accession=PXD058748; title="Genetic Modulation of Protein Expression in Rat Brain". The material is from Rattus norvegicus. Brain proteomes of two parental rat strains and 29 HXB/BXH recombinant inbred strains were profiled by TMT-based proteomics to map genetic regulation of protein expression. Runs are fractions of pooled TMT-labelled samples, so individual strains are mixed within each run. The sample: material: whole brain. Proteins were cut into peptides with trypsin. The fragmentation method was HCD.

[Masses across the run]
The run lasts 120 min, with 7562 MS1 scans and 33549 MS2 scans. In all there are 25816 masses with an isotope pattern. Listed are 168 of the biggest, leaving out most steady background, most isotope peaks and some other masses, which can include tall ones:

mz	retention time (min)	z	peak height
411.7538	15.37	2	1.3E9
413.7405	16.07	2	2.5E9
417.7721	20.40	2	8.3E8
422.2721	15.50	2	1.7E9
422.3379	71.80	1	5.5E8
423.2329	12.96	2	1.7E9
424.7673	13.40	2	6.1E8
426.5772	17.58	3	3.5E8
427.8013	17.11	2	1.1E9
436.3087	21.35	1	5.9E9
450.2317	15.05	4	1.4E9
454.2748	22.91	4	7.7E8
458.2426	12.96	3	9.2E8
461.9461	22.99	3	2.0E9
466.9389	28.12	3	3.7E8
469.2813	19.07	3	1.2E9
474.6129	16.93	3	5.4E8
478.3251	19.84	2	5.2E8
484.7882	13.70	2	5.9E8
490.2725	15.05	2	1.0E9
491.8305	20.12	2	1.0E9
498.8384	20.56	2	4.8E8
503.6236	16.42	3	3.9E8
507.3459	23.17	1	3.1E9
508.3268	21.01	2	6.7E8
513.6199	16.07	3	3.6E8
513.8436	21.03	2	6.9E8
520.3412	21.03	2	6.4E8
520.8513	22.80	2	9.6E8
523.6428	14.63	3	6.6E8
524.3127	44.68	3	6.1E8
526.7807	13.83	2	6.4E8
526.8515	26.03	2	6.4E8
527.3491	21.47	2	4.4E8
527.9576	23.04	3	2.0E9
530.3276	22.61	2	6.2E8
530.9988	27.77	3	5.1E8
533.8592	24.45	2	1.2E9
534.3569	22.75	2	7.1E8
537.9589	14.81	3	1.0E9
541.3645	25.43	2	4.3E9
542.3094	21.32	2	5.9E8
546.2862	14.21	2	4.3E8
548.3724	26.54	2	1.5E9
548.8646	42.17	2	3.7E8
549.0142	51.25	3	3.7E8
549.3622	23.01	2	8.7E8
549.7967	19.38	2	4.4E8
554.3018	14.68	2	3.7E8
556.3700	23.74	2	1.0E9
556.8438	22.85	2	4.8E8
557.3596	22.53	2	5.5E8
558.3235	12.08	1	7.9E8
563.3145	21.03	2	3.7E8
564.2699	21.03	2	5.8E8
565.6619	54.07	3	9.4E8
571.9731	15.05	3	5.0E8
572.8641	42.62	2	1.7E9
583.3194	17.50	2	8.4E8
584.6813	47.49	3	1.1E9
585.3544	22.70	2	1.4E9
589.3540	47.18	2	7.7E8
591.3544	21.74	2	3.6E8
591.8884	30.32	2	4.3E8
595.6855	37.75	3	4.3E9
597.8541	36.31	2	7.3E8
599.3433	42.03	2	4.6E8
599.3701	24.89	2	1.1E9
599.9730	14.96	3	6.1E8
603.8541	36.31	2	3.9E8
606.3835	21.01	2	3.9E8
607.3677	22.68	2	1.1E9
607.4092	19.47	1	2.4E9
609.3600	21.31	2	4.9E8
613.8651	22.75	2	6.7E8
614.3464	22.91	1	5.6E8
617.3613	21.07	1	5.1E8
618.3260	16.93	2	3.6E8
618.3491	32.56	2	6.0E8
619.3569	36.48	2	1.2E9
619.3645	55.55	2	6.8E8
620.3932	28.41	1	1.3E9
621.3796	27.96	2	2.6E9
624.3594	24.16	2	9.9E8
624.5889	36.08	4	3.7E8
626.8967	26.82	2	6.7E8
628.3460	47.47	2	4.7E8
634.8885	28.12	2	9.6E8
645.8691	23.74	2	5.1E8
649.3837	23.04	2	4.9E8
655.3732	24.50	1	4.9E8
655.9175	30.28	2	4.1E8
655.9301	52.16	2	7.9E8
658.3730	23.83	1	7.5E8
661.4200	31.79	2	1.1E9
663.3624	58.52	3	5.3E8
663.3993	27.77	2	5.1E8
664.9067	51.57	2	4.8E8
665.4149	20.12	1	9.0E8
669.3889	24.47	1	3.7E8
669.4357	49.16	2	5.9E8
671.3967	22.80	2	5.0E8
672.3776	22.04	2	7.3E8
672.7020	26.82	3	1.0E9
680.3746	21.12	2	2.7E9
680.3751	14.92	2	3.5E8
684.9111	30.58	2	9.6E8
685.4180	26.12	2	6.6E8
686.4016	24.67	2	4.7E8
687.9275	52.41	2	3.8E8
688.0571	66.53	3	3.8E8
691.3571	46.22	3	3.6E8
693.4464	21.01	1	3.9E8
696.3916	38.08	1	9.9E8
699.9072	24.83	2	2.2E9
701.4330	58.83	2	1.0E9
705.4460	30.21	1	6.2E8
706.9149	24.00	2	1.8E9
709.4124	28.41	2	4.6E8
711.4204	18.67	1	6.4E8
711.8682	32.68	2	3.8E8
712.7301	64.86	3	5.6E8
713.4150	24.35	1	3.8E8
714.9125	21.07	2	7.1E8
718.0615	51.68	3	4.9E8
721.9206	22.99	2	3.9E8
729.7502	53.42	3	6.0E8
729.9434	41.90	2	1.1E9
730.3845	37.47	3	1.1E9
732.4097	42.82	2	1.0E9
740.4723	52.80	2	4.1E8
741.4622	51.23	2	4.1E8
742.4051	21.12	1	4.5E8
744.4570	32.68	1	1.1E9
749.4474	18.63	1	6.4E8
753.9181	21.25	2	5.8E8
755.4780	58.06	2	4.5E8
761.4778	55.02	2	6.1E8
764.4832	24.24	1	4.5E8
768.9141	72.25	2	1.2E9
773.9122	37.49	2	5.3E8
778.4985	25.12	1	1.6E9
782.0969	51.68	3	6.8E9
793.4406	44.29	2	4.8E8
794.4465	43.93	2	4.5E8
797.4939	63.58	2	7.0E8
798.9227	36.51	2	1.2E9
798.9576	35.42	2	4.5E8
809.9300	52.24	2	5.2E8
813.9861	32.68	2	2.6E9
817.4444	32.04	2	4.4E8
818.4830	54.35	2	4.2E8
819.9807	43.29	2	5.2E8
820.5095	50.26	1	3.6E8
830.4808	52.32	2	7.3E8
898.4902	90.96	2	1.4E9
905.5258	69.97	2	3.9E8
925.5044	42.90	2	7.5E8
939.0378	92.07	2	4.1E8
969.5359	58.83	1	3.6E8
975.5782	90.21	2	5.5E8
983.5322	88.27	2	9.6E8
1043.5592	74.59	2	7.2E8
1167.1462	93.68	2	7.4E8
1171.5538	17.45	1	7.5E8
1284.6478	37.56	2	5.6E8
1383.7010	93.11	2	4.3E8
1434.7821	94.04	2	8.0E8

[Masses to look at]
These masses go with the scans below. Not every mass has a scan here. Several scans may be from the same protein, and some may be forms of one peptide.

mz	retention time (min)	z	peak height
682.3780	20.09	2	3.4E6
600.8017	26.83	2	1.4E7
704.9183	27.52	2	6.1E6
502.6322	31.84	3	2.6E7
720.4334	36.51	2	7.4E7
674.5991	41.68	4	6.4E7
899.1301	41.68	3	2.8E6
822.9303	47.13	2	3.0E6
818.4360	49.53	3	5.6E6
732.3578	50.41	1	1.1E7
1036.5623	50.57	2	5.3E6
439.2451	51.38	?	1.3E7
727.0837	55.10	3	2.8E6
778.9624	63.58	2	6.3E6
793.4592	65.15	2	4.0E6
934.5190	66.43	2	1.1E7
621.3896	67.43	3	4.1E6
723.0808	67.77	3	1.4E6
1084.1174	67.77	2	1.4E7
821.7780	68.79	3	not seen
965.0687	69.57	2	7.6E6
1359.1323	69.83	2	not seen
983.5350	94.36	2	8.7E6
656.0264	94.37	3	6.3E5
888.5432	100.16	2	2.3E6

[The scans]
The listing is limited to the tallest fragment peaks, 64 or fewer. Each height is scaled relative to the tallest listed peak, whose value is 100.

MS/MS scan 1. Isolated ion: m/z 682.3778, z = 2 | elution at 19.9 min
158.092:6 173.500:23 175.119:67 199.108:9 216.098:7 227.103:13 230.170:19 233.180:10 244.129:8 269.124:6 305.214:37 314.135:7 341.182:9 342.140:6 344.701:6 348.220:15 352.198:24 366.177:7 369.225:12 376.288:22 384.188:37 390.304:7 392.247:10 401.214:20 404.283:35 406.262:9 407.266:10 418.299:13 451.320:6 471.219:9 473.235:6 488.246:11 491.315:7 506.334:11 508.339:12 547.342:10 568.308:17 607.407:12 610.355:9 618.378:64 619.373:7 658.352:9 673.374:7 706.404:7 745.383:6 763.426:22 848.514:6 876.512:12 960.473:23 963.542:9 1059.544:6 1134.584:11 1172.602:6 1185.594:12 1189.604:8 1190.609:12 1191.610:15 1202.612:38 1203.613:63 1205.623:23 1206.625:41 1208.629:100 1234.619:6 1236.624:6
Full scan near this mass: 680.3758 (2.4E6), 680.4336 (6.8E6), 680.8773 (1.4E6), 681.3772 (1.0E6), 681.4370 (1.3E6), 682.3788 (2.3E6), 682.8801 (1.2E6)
Peak assignments: 175.119: y1 | 305.214: tag ion | 384.188: y3-17 | 404.283: b1 | 960.473: y9 | 763.426: b5 | 376.288: a1 | 401.214: y3 | 876.512: b6 | 488.246: y4 | 658.352: y6 | 963.542: b7 | 471.219: y4-17 | 619.373: b3 | 673.374: precursor-18^2 | 491.315: b2 | 706.404: b4 | 314.135: SPE internal | 848.514: a6 | 745.383: y7 | 158.092: y1-17 | 1172.602: b9-17
Sequence: [TMTpro]-VSQSGLSPER (99%)

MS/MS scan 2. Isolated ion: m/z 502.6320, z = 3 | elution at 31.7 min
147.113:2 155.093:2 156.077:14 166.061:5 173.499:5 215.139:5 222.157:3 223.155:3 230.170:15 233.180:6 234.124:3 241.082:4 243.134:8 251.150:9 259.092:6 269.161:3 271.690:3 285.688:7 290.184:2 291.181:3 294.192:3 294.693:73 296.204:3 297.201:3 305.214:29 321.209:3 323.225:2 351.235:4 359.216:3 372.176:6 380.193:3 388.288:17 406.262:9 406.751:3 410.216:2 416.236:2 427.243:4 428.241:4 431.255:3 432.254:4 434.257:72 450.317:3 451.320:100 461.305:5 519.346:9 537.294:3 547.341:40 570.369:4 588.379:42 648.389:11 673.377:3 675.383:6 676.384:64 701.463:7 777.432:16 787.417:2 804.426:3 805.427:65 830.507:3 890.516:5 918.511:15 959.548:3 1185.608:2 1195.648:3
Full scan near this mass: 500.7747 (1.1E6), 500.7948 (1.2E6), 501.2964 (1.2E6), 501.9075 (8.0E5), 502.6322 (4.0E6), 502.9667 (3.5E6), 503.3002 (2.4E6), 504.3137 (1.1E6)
Peak assignments: 451.320: y1 | 294.693: y2^2 | 434.257: b1 | 805.427: b4 | 676.384: b3 | 588.379: y2 | 547.341: b2 | 305.214: tag ion | 777.432: a4 | 918.511: b5 | 648.389: a3 | 406.262: a1 | 519.346: a2 | 251.150: LH internal | 243.134: IE internal | 701.463: y3 | 372.176: IEE internal | 259.092: EE internal | 890.516: a5 | 215.139: IE-28 internal | 351.235: y3^2 | 241.082: EE-18 internal | 570.369: y2-18 | 959.548: y5 | 223.155: LH-28 internal | 380.193: ELH internal | 406.751: y4-18^2 | 830.507: y4 | 787.417: b4-18
Sequence: [TMTpro]-EIEELHK[TMTpro] (95%)

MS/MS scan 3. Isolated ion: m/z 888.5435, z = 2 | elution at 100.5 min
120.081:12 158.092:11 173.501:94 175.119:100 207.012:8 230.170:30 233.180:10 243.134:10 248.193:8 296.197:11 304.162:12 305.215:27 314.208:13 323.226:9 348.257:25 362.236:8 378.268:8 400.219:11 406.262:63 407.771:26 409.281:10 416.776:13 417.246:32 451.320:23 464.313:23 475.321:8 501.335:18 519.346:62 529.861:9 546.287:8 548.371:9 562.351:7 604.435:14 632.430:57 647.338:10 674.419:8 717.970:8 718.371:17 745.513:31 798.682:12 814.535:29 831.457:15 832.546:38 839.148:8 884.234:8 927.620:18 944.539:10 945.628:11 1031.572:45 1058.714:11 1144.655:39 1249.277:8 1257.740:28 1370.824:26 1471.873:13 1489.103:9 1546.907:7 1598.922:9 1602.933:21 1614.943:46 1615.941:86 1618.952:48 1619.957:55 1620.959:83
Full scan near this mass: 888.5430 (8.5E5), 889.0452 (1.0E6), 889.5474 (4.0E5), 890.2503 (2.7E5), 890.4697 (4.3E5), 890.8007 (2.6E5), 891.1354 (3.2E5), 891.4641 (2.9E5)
Peak assignments: 175.119: y1 | 406.262: b1 | 519.346: b2 | 632.430: b3 | 1031.572: y9 | 1144.655: y10 | 832.546: b5 | 417.246: y3 | 745.513: b4 | 814.535: b5-18 | 1257.740: y11 | 305.215: tag ion | 1370.824: y12 | 927.620: b6-18 | 501.335: b2-18 | 718.371: y6 | 831.457: y7 | 604.435: a3 | 314.208: LLS internal | 304.162: y2 | 158.092: y1-17 | 945.628: b6 | 1058.714: b7 | 296.197: LLS-18 internal | 400.219: y3-17 | 243.134: EI internal | 647.338: y5 | 944.539: y8 | 546.287: y4 | 378.268: a1
Sequence: [TMTpro]-TLLLSLLATEIER (99%)

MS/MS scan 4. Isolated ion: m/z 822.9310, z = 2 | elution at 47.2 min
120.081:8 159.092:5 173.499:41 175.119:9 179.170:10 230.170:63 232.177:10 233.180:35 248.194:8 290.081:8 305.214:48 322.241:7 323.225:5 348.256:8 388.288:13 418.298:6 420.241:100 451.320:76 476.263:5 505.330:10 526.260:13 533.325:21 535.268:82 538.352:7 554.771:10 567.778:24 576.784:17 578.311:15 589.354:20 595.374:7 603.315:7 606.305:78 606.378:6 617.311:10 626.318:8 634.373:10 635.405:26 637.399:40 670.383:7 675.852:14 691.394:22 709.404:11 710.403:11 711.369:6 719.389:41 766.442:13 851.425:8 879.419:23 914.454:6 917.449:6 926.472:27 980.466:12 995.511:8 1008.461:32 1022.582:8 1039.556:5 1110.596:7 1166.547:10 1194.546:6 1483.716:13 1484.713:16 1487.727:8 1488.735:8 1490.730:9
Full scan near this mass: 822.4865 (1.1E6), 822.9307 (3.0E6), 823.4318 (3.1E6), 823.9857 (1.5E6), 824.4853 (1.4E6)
Peak assignments: 420.241: b1 | 535.268: b2 | 606.305: b3 | 451.320: y1 | 305.214: tag ion | 719.389: b4 | 637.399: y2 | 1008.461: b6 | 926.472: y4 | 879.419: b5 | 691.394: a4 | 578.311: a3 | 766.442: y3 | 980.466: a6 | 1166.547: a7 | 290.081: C[Carbamidomethyl]E internal | 851.425: a5 | 1110.596: y6 | 1194.546: b7 | 1039.556: y5 | 159.092: W immonium
Sequence: [TMTpro]-DDAIC[Carbamidomethyl]EWK[TMTpro] (99%)

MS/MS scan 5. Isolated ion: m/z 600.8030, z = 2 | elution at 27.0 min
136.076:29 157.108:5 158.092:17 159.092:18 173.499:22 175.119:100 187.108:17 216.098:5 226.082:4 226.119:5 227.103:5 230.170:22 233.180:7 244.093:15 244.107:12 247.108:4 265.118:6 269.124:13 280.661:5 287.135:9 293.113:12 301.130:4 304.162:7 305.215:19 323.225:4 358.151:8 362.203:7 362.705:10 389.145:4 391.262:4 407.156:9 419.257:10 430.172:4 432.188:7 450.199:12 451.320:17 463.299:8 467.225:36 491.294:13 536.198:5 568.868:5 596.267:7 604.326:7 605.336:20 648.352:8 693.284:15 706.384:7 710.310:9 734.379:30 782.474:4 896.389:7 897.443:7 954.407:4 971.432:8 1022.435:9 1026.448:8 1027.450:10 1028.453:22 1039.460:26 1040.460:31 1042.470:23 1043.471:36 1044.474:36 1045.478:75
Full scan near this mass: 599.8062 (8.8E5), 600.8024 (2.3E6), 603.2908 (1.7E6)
Peak assignments: 175.119: y1 | 467.225: y3 | 734.379: b4 | 136.076: Y immonium | 305.215: tag ion | 159.092: W immonium | 158.092: y1-17 | 244.093: EGG internal | 693.284: y6-17 | 491.294: b1 | 450.199: y3-17 | 287.135: y2-17 | 710.310: y6 | 407.156: EGGY internal | 463.299: a1 | 304.162: y2 | 706.384: a4 | 897.443: b5 | 157.108: y1-18 | 226.082: EGG-18 internal
Sequence: [TMTpro]-WEGGYER (50%)

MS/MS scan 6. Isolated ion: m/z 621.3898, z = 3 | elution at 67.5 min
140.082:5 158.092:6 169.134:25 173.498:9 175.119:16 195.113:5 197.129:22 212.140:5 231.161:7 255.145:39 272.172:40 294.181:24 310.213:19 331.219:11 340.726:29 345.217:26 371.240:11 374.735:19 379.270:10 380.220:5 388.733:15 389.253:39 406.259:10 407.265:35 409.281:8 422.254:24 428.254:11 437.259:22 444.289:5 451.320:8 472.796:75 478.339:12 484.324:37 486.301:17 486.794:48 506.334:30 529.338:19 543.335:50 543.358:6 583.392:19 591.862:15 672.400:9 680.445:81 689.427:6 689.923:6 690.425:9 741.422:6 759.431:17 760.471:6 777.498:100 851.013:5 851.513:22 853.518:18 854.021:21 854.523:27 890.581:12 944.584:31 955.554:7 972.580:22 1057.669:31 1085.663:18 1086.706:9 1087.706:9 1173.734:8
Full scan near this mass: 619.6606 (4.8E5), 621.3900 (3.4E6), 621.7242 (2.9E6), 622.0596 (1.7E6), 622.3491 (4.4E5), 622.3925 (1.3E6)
Peak assignments: 777.498: y7 | 680.445: y6 | 543.335: b7^2 | 486.794: b6^2 | 272.172: y2 | 255.145: y2-17 | 389.253: y7^2 | 484.324: y4 | 407.265: PVLP internal | 1057.669: a7 | 944.584: a6 | 506.334: PPVLV internal | 340.726: y6^2 | 345.217: b3^2 | 169.134: PV-28 internal | 294.181: PPV internal | 972.580: b6 | 437.259: b5^2 | 197.129: PV internal | 310.213: PVL internal | 583.392: y5 | 1085.663: b7 | 759.431: b4-17 | 175.119: y1 | 388.733: b4^2 | 591.862: b8^2 | 890.581: y8 | 428.254: b5-18^2 | 371.240: y3 | 1087.706: y10 iso1 | 1086.706: y10 | 690.425: b10^2 iso1 | 672.400: b3-17 | 1173.734: y11 | 409.281: PVLV internal | 231.161: b1^2 | 955.554: b6-17 | 543.358: b2-17 | 760.471: y7-17 | 689.923: b10^2 | 689.427: b3 | 158.092: y1-17 | 195.113: PP internal | 380.220: b4-17^2
Sequence: [TMTpro]-RVESPVLPPVLVPR (99%)

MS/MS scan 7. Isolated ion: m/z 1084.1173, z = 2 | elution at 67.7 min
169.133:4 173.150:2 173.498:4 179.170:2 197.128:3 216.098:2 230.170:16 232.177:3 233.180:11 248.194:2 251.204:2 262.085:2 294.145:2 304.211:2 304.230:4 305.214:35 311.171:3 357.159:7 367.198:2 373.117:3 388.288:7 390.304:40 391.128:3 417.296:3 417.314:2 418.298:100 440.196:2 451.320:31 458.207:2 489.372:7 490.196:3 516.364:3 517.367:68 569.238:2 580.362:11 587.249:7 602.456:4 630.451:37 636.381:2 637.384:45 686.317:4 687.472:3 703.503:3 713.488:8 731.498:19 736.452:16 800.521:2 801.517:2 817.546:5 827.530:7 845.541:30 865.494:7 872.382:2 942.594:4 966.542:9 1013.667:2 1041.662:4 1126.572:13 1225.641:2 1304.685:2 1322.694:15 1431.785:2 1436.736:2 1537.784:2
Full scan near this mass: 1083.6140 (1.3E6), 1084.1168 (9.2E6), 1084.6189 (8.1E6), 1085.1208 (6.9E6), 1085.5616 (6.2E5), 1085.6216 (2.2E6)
Peak assignments: 418.298: b1 | 517.367: b2 | 637.384: y3 | 390.304: a1 | 630.451: b3 | 305.214: tag ion | 451.320: y1 | 845.541: b5 | 731.498: b4 | 736.452: y4 | 1322.694: y9 | 1126.572: y7 | 580.362: y2 | 966.542: y6 | 713.488: b4-18 | 827.530: b5-18 | 587.249: PVC[Carbamidomethyl]TE internal | 357.159: PVC[Carbamidomethyl] internal | 489.372: a2 | 865.494: y5 | 817.546: a5 | 602.456: a3 | 169.133: PV-28 internal | 942.594: b6 | 1041.662: b7 | 686.317: PVC[Carbamidomethyl]TEV internal | 311.171: NPV internal | 197.128: PV internal | 391.128: C[Carbamidomethyl]TE internal | 490.196: VC[Carbamidomethyl]TE internal | 703.503: a4 | 373.117: C[Carbamidomethyl]TE-18 internal | 458.207: PVC[Carbamidomethyl]T internal | 216.098: TN internal | 1436.736: y10 | 1304.685: y9-18 | 1537.784: y11 | 1225.641: y8 | 1431.785: b10 | 262.085: C[Carbamidomethyl]T internal | 1013.667: a7
Sequence: [TMTpro]-IVLTNPVC[Carbamidomethyl]TEVGEK[TMTpro] (99%)

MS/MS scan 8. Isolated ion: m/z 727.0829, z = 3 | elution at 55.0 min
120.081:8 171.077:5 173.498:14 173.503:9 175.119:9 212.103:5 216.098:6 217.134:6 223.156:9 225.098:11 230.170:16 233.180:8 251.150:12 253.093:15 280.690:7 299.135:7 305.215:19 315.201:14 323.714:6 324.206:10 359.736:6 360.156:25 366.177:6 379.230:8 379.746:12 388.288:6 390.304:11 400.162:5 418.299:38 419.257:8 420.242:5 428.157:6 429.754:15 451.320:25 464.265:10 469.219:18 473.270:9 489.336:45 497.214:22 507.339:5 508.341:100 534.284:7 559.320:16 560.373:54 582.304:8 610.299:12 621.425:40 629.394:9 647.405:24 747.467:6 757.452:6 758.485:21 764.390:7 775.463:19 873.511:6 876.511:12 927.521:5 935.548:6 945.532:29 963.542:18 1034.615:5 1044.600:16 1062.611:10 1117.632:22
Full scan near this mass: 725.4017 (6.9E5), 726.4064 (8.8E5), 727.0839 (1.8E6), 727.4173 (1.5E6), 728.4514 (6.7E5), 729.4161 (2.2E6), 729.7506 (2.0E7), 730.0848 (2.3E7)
Peak assignments: 508.341: y2 | 560.373: b3 | 489.336: b2 | 621.425: y3 | 418.299: b1 | 945.532: b7-18 | 360.156: PFD internal | 451.320: y1 | 647.405: b4 | 1117.632: y7 | 497.214: PFDH internal | 758.485: y4 | 775.463: b5 | 305.215: tag ion | 963.542: b7 | 559.320: y7^2 | 1044.600: b8-18 | 253.093: DH internal | 379.746: y4^2 | 876.511: b6 | 610.299: PFDHL internal | 251.150: HL internal | 390.304: a1 | 225.098: DH-28 internal | 1062.611: b8 | 629.394: b4-18 | 223.156: HL-28 internal | 120.081: F immonium | 757.452: b5-18 | 216.098: SQ internal | 873.511: y5 | 935.548: a7 | 366.177: DHL internal | 747.467: a5 | 1034.615: a8 | 400.162: FDH internal
Sequence: [TMTpro]-IAASQTSVPFDHLGK[TMTpro] (99%)

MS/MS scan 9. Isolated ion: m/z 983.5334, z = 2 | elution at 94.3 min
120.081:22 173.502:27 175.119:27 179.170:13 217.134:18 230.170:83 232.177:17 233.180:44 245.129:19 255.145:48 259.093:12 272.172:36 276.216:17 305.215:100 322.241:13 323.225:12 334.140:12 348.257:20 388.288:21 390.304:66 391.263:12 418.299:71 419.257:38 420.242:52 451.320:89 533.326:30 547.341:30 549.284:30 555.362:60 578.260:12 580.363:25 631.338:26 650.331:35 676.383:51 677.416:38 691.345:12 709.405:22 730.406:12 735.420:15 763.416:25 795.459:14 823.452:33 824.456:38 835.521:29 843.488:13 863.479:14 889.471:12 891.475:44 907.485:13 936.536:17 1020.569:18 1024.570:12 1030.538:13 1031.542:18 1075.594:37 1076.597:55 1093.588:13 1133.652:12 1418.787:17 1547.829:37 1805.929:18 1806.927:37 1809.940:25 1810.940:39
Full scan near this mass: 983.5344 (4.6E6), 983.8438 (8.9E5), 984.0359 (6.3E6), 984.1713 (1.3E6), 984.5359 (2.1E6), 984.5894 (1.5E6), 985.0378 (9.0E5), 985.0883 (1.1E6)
Peak assignments: 305.215: tag ion | 555.362: y5 | 420.242: b1 | 255.145: y2-17 | 891.475: b5 | 1075.594: y9 | 272.172: y2 | 650.331: b3 | 549.284: b2 | 175.119: y1 | 763.416: b4 | 120.081: F immonium | 735.420: a4 | 863.479: a5 | 691.345: PFFEGL internal | 334.140: FEG internal | 578.260: PFFEG internal
Sequence: [TMTpro]-DETLQPFFEGLLPR (99%)

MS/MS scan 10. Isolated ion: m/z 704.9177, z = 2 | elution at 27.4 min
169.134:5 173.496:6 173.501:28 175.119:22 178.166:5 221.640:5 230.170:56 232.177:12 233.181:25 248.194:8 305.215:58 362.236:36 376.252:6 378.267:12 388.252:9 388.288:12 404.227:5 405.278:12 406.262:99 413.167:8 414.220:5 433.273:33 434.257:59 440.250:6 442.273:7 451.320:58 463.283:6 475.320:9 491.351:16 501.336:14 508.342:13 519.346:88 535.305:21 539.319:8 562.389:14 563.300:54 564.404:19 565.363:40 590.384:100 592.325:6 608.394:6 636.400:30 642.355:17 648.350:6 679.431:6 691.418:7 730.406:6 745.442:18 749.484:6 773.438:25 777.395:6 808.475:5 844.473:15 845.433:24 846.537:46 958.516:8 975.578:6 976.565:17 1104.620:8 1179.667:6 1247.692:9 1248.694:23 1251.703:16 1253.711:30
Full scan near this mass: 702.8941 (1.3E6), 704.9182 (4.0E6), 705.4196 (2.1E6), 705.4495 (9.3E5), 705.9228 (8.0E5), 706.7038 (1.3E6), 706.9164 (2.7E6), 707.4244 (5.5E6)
Peak assignments: 406.262: a1 | 434.257: b1 | 305.215: tag ion | 451.320: y1 | 563.300: b2 | 846.537: y6 | 565.363: y3 | 636.400: y4 | 773.438: b4 | 535.305: a2 | 745.442: a4 | 844.473: b5 | 508.342: y2 | 958.516: b7 | 749.484: y5 | 975.578: y7
Sequence: [TMTpro]-EEPLAGGK[TMTpro] (99%)

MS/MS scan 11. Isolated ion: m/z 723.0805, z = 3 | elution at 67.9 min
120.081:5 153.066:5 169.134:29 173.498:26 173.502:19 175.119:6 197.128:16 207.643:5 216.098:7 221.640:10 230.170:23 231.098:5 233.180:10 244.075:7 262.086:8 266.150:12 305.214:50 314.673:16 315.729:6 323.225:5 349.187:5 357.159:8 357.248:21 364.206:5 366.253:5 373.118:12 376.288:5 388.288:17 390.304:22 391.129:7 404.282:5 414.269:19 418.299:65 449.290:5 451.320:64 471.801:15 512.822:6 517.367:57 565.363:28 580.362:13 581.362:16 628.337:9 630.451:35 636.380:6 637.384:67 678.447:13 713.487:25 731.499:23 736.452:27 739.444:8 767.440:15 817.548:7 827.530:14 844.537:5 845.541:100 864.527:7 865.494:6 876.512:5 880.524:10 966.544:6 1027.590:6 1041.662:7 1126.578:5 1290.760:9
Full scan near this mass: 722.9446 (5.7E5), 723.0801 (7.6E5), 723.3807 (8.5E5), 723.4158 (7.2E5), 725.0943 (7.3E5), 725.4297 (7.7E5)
Same neutral mass as scan 7, in a different charge state and at about the same time. The peaks in common include scan 7's b7, y1, y2, y3, y4, y5, y6 and y7.
Peak assignments: 845.541: b5 | 637.384: y3 | 418.299: b1 | 451.320: y1 | 517.367: b2 | 305.214: tag ion | 630.451: b3 | 169.134: PV-28 internal | 736.452: y4 | 713.487: b4-18 | 731.499: b4 | 390.304: a1 | 197.128: PV internal | 827.530: b5-18 | 580.362: y2 | 373.118: C[Carbamidomethyl]TE-18 internal | 357.159: PVC[Carbamidomethyl] internal | 262.086: C[Carbamidomethyl]T internal | 1041.662: b7 | 391.129: C[Carbamidomethyl]TE internal | 216.098: TN internal | 244.075: C[Carbamidomethyl]T-18 internal | 817.548: a5 | 865.494: y5 | 966.544: y6 | 231.098: TE internal | 1126.578: y7
Sequence: [TMTpro]-IVLTNPVC[Carbamidomethyl]TEVGEK[TMTpro] (99%)

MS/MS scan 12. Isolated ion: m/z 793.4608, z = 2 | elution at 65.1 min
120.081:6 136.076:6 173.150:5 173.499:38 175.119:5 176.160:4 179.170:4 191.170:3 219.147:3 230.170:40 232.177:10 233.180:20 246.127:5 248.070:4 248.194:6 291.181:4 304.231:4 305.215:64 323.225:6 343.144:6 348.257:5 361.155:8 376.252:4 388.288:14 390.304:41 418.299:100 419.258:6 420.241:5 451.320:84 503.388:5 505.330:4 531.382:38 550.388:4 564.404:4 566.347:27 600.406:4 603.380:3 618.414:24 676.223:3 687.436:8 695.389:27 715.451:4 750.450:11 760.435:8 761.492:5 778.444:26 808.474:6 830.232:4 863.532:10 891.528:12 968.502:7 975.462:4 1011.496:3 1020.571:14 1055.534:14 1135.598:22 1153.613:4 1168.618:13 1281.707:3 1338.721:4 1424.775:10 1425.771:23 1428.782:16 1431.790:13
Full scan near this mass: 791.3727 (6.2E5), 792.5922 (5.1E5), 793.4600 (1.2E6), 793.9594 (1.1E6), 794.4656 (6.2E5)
Peak assignments: 418.299: b1 | 451.320: y1 | 305.215: tag ion | 390.304: a1 | 566.347: y2 | 695.389: y3 | 778.444: b4 | 618.414: b3 | 1135.598: b7 | 1020.571: b6 | 1168.618: y7 | 891.528: b5 | 750.450: a4 | 863.532: a5 | 760.435: b4-18 | 361.155: SIC[Carbamidomethyl] internal | 968.502: y5 | 808.474: y4 | 343.144: SIC[Carbamidomethyl]-18 internal | 505.330: b2 | 600.406: b3-18
Sequence: [TMTpro]-ISIC[Carbamidomethyl]IEDK[TMTpro] (55%); alternatively [TMTpro]-ISIC[Carbamidomethyl]EIDK[TMTpro] (15%)

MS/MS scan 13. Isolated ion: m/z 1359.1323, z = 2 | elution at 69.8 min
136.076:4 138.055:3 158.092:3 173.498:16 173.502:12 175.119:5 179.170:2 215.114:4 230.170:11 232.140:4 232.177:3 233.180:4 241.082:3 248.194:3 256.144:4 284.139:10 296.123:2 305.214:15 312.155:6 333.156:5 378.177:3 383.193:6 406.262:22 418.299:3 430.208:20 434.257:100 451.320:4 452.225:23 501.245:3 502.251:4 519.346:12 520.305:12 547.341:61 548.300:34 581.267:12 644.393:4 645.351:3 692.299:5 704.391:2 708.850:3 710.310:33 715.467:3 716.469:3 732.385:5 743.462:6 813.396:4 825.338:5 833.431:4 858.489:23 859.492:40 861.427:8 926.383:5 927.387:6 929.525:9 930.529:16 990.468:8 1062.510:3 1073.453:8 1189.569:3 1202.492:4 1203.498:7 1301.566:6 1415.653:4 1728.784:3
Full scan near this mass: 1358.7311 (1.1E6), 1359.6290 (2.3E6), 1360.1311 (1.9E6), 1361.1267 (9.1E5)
Peak assignments: 434.257: b1 | 548.300: b2 | 710.310: y6 | 452.225: y4 | 406.262: a1 | 305.214: tag ion | 520.305: a2 | 581.267: y5 | 861.427: b5 | 990.468: b6 | 1073.453: y9 | 927.387: y8 iso1 | 1301.566: y11 | 926.383: y8 | 732.385: b4 | 692.299: y6-18 | 825.338: y7 | 175.119: y1 | 833.431: a5 | 215.114: y2-17 | 136.076: Y immonium | 232.140: y2 | 1202.492: y10 | 158.092: y1-17 | 1189.569: b8 | 645.351: b3 | 378.177: y3-17 | 704.391: a4
Sequence: [TMTpro]-ENPSEEAQNLVEFTDEEGYGR (99%)

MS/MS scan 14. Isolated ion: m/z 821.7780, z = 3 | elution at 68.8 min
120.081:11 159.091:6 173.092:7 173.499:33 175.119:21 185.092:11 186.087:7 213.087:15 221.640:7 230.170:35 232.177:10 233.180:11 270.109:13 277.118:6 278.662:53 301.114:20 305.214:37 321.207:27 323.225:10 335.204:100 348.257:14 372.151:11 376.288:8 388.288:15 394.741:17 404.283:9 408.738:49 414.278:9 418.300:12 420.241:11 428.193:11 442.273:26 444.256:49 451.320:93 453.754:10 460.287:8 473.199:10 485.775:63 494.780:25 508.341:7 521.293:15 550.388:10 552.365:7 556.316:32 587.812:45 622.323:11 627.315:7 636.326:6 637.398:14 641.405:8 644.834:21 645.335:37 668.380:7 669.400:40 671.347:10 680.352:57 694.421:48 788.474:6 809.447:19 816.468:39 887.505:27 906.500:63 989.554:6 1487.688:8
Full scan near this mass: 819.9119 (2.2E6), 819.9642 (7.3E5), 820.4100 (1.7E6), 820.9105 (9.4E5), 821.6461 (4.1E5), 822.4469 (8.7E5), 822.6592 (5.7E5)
Peak assignments: 335.204: b3^2 | 451.320: y1 | 485.775: b6-18^2 | 906.500: y5 | 680.352: b10^2 | 278.662: b2^2 | 408.738: b4^2 | 444.256: b5^2 | 694.421: y3 | 587.812: b8^2 | 669.400: b3 | 816.468: b4 | 305.214: tag ion | 556.316: b2 | 887.505: b5 | 442.273: b1 | 494.780: b6^2 | 644.834: b9^2 | 301.114: ADN internal | 809.447: y4 | 521.293: b7-18^2 | 213.087: PD internal | 637.398: y2 | 270.109: PDG internal | 372.151: ADNA internal | 120.081: F immonium | 185.092: PD-28 internal | 671.347: b10-18^2 | 453.754: y5^2 | 414.278: a1 | 641.405: a3 | 186.087: NA internal | 173.092: AT internal | 221.640: b1^2 | 788.474: a4 | 636.326: b9-17^2 | 159.091: W immonium
Sequence: [TMTpro]-HNLFATADNAVVPDGWK[TMTpro] (99%)

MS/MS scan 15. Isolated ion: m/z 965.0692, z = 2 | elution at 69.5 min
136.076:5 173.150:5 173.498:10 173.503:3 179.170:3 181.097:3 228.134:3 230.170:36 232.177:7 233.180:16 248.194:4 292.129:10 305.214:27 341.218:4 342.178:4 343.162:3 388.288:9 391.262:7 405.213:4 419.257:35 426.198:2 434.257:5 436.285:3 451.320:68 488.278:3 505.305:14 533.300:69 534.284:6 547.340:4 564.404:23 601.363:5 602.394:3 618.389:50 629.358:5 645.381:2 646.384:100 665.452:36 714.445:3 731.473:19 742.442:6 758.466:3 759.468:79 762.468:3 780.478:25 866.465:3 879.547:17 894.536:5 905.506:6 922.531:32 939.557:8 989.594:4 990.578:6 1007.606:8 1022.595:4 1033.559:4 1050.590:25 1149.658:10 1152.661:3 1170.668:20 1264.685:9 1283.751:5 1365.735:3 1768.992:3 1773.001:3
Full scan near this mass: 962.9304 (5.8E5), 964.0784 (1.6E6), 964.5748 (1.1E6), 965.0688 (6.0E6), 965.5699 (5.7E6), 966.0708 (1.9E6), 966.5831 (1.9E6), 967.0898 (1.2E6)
Peak assignments: 646.384: b3 | 759.468: b4 | 533.300: b2 | 451.320: y1 | 618.389: a3 | 665.452: y3 | 419.257: b1 | 922.531: b5 | 305.214: tag ion | 780.478: y4 | 1050.590: b6 | 564.404: y2 | 1170.668: y7 | 731.473: a4 | 879.547: y5 | 505.305: a2 | 292.129: YQ internal | 1149.658: b7 | 1264.685: b8 | 1007.606: y6 | 391.262: a1 | 742.442: b4-17 | 990.578: y6-17 | 905.506: b5-17 | 894.536: a5 | 1283.751: y8 | 136.076: Y immonium | 629.358: b3-17 | 1022.595: a6 | 341.218: NLI internal | 1033.559: b6-17 | 405.213: IYQ internal | 989.594: y6-18 | 228.134: NL internal | 1152.661: y7-18 | 762.468: y4-18 | 1365.735: b9 | 343.162: QVD internal
Sequence: [TMTpro]-NNLIYQVDTLK[TMTpro] (99%)

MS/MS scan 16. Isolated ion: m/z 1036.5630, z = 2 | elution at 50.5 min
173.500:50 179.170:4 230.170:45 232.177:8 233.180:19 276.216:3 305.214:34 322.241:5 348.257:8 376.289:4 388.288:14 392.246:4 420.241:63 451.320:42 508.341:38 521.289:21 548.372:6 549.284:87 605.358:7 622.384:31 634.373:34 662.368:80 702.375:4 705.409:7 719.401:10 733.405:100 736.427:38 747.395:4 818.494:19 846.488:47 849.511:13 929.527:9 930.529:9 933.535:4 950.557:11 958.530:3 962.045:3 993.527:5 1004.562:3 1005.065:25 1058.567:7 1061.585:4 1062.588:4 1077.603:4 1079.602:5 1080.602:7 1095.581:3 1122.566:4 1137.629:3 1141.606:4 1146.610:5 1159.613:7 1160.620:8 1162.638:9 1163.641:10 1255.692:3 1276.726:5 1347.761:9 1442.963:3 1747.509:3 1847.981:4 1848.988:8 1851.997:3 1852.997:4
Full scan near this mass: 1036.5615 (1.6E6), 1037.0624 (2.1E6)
Peak assignments: 733.405: b4 | 549.284: b2 | 662.368: b3 | 420.241: b1 | 846.488: b5 | 451.320: y1 | 736.427: y4 | 508.341: y2 | 305.214: tag ion | 634.373: a3 | 622.384: y3 | 521.289: a2 | 818.494: a5 | 849.511: y5 | 950.557: y6 | 1163.641: y8-64 iso1 | 719.401: y4-17 | 1162.638: y8-64 | 930.529: b6-64 iso1 | 929.527: b6-64 | 1160.620: b8-64 iso1 | 1159.613: b8-64 | 705.409: a4 | 1058.567: b7-64 | 605.358: y3-17 | 1079.602: y7 | 993.527: b6 | 1122.566: b7 | 392.246: a1 | 1062.588: y7-18 iso1 | 933.535: y6-17 | 1061.585: y7-18 | 1004.562: precursor-64^2
Sequence: [TMTpro]-DEIAIM[Oxidation]ETINNGK[TMTpro] (99%)

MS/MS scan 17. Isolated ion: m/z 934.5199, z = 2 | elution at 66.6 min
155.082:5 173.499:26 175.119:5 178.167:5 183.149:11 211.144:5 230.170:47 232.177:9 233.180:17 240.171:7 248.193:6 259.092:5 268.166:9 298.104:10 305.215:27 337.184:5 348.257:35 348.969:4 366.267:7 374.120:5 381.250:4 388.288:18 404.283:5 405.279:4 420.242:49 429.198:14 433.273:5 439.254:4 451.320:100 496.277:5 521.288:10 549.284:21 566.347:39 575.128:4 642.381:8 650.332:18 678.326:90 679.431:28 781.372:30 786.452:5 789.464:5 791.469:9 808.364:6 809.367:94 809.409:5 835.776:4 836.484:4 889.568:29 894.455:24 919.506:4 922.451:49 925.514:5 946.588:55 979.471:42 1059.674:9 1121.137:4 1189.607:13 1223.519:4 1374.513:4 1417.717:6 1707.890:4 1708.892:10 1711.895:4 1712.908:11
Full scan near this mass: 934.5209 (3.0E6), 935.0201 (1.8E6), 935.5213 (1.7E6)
Peak assignments: 451.320: y1 | 809.367: b4 | 678.326: b3 | 946.588: y6 | 420.242: b1 | 922.451: b5 | 979.471: b6 | 566.347: y2 | 781.372: a4 | 889.568: y5 | 679.431: y3 | 305.215: tag ion | 894.455: a5 | 549.284: b2 | 650.332: a3 | 1189.607: b8 | 183.149: PI-28 internal | 521.288: a2 | 268.166: IGP internal | 1059.674: y7 | 1417.717: b10 | 259.092: EE internal | 155.082: GP internal | 925.514: precursor-18^2 | 211.144: PI internal | 439.254: PIID internal | 381.250: IGPI internal
Sequence: [TMTpro]-DEEMIGPIIDK[TMTpro] (99%)

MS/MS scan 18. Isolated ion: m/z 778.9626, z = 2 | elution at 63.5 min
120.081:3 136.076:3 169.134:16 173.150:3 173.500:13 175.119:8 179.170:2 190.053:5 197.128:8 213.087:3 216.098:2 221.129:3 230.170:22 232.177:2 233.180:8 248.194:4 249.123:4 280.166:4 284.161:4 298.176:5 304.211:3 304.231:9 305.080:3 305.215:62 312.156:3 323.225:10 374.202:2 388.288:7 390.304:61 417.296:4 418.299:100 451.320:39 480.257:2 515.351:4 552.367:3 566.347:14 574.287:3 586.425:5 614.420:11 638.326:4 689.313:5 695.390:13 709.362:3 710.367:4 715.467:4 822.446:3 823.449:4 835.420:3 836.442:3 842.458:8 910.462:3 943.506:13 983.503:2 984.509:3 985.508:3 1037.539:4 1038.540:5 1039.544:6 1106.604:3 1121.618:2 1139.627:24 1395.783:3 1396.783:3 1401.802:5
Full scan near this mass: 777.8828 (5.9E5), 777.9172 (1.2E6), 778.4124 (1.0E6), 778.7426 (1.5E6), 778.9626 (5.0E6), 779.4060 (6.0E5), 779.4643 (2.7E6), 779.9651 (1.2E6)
Peak assignments: 418.299: b1 | 305.215: tag ion | 390.304: a1 | 451.320: y1 | 1139.627: y7 | 169.134: PV-28 internal | 566.347: y2 | 695.390: y3 | 943.506: y5 | 614.420: b3 | 842.458: y4 | 197.128: PV internal | 298.176: PVT internal | 689.313: PVTFED internal | 586.425: a3 | 715.467: b4 | 515.351: b2 | 249.123: TF internal | 280.166: PVT-18 internal | 120.081: F immonium | 574.287: PVTFE internal | 1106.604: b7 | 221.129: TF-28 internal | 1121.618: y7-18
Sequence: [TMTpro]-LPVTFEDK[TMTpro] (99%)

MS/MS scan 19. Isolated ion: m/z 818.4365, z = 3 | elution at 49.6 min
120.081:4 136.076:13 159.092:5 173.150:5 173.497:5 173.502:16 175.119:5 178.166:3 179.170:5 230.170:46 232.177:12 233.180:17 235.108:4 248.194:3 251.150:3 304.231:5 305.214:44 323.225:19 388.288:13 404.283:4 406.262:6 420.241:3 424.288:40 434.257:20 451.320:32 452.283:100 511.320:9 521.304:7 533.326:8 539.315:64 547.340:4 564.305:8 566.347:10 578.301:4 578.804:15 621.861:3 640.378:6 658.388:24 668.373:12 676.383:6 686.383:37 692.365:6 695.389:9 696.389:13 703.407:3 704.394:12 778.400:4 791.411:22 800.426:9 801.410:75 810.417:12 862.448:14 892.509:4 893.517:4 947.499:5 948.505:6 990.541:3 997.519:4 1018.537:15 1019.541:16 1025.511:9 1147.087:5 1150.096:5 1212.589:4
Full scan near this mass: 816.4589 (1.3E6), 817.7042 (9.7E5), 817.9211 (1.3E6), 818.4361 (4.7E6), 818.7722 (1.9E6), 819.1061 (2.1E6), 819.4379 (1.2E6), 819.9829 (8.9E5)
Peak assignments: 305.214: tag ion | 451.320: y1 | 791.411: b4 | 434.257: b1 | 862.448: b5 | 136.076: Y immonium | 810.417: y4 | 566.347: y2 | 695.389: y3 | 1025.511: b6 | 406.262: a1 | 676.383: b3 | 159.092: W immonium | 997.519: a6 | 547.340: b2 | 621.861: y5^2
Sequence: [TMTpro]-ELEDAYWK[TMTpro]DEDK[TMTpro] (99%)

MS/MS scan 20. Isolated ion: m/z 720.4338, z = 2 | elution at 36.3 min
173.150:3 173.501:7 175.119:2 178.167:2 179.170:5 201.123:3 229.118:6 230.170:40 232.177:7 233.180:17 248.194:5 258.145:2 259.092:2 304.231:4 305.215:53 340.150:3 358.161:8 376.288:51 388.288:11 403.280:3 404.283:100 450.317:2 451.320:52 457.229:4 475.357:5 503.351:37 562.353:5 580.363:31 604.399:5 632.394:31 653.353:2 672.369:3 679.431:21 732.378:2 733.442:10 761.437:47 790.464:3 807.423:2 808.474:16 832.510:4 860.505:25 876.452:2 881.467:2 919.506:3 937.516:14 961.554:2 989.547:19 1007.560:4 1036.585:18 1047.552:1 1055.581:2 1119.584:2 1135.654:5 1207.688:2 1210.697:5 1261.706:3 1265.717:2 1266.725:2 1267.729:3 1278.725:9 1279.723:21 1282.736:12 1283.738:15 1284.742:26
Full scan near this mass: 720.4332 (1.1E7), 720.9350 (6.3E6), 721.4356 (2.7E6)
Peak assignments: 404.283: b1 | 305.215: tag ion | 451.320: y1 | 376.288: a1 | 761.437: b4 | 503.351: b2 | 632.394: b3 | 580.363: y2 | 860.505: b5 | 679.431: y3 | 989.547: b6 | 1036.585: y6 | 808.474: y4 | 937.516: y5 | 733.442: a4 | 358.161: VEE internal | 229.118: VE internal | 562.353: y2-18 | 475.357: a2 | 604.399: a3 | 832.510: a5 | 457.229: VEEV internal | 790.464: y4-18 | 201.123: VE-28 internal | 919.506: y5-18 | 340.150: VEE-18 internal | 961.554: a6 | 259.092: EE internal
Sequence: [TMTpro]-VVEEVEK[TMTpro] (99%)

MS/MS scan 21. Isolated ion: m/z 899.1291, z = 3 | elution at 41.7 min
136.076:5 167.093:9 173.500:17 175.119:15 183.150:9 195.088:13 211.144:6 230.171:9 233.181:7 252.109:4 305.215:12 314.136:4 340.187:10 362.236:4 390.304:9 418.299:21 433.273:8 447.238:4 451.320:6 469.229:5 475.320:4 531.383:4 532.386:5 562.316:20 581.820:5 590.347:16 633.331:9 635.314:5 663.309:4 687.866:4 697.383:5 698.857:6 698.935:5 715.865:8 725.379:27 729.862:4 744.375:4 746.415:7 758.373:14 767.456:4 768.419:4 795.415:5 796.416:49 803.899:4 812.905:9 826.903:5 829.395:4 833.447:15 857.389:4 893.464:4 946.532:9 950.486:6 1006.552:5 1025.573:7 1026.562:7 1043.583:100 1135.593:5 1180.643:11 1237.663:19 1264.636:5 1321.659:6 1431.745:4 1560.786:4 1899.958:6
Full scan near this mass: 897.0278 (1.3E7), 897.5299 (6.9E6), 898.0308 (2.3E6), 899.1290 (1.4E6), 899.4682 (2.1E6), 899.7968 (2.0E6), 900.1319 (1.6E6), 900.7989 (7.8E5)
Peak assignments: 1043.583: y10 | 796.416: b5 | 725.379: b4 | 562.316: b3 | 1237.663: y12 | 833.447: y8 | 175.119: y1 | 758.373: b12^2 | 195.088: GH internal | 305.215: tag ion | 1180.643: y11 | 340.187: PLE internal | 633.331: y6 | 167.093: GH-28 internal | 183.150: PL-28 internal | 946.532: y9 | 433.273: b2 | 1026.562: y10-17 | 1025.573: y10-18 | 746.415: y7 | 1899.958: y18 | 211.144: PL internal | 1321.659: b10 | 950.486: y18^2 | 581.820: y11-18^2 | 1264.636: b9 | 136.076: Y immonium | 1006.552: b7 | 1135.593: b8 | 469.229: PLEE internal | 826.903: b13^2 | 697.383: a4 | 1431.745: y14 | 893.464: b6 | 362.236: b1 | 663.309: PLEEGH internal | 687.866: y13^2 | 729.862: b11^2 | 768.419: a5 | 252.109: GHG internal | 1560.786: y15
Sequence: [TMTpro]-GAEYAPLEEGHGHPLSLGNTSVR (99%)

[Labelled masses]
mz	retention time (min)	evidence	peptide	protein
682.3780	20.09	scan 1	[TMTpro]-VSQSGLSPER	Slc30a3
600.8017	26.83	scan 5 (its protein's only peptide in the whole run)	[TMTpro]-WEGGYER (only a guess)	Gtf2h2, if the peptide is right (rests on one peptide)
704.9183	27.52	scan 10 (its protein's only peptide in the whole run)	[TMTpro]-EEPLAGGK[TMTpro]	Idnk (rests on one peptide)
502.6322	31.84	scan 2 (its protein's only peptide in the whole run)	[TMTpro]-EIEELHK[TMTpro]	Orai2 (rests on one peptide)
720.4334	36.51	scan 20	[TMTpro]-VVEEVEK[TMTpro]	Aldh1l1
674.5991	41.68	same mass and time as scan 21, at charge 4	[TMTpro]-GAEYAPLEEGHGHPLSLGNTSVR	Slc30a3
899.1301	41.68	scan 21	[TMTpro]-GAEYAPLEEGHGHPLSLGNTSVR	Slc30a3
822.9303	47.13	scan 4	[TMTpro]-DDAIC[Carbamidomethyl]EWK[TMTpro]	Nme7
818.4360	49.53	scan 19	[TMTpro]-ELEDAYWK[TMTpro]DEDK[TMTpro]	Ccdc124
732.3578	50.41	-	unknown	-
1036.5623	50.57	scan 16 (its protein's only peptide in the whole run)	[TMTpro]-DEIAIM[Oxidation]ETINNGK[TMTpro]	Aldh9a1 (rests on one peptide)
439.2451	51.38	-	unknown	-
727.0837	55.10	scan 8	[TMTpro]-IAASQTSVPFDHLGK[TMTpro]	Csnk1e
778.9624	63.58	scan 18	[TMTpro]-LPVTFEDK[TMTpro]	Itsn1
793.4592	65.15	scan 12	[TMTpro]-ISIC[Carbamidomethyl]IEDK[TMTpro] (uncertain)	-
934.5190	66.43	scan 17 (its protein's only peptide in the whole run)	[TMTpro]-DEEMIGPIIDK[TMTpro]	Ola1 (rests on one peptide)
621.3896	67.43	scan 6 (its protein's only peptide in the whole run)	[TMTpro]-RVESPVLPPVLVPR	Smad5 (or a close relative) (rests on one peptide)
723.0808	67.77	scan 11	[TMTpro]-IVLTNPVC[Carbamidomethyl]TEVGEK[TMTpro]	Eif2s3 (or a close relative)
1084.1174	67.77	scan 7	[TMTpro]-IVLTNPVC[Carbamidomethyl]TEVGEK[TMTpro]	Eif2s3 (or a close relative)
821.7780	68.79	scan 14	[TMTpro]-HNLFATADNAVVPDGWK[TMTpro]	Zzef1
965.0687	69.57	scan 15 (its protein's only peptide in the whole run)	[TMTpro]-NNLIYQVDTLK[TMTpro]	Lrrfip2 (rests on one peptide)
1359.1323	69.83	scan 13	[TMTpro]-ENPSEEAQNLVEFTDEEGYGR	Sf3a3
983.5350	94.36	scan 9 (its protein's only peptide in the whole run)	[TMTpro]-DETLQPFFEGLLPR	Pre-mRNA-splicing factor CWC22 homolog (A0ABK0LKE9) (rests on one peptide)
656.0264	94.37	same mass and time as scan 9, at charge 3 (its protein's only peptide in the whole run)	[TMTpro]-DETLQPFFEGLLPR	Pre-mRNA-splicing factor CWC22 homolog (A0ABK0LKE9) (rests on one peptide)
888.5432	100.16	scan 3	[TMTpro]-TLLLSLLATEIER	Pi4ka

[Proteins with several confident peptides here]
- Scans 1 and 21: 2 peptides of Probable proton-coupled zinc antiporter SLC30A3 (Slc30a3, Q6QIX3). These scans cover residues 60-69 and 211-233 of its 388 residues.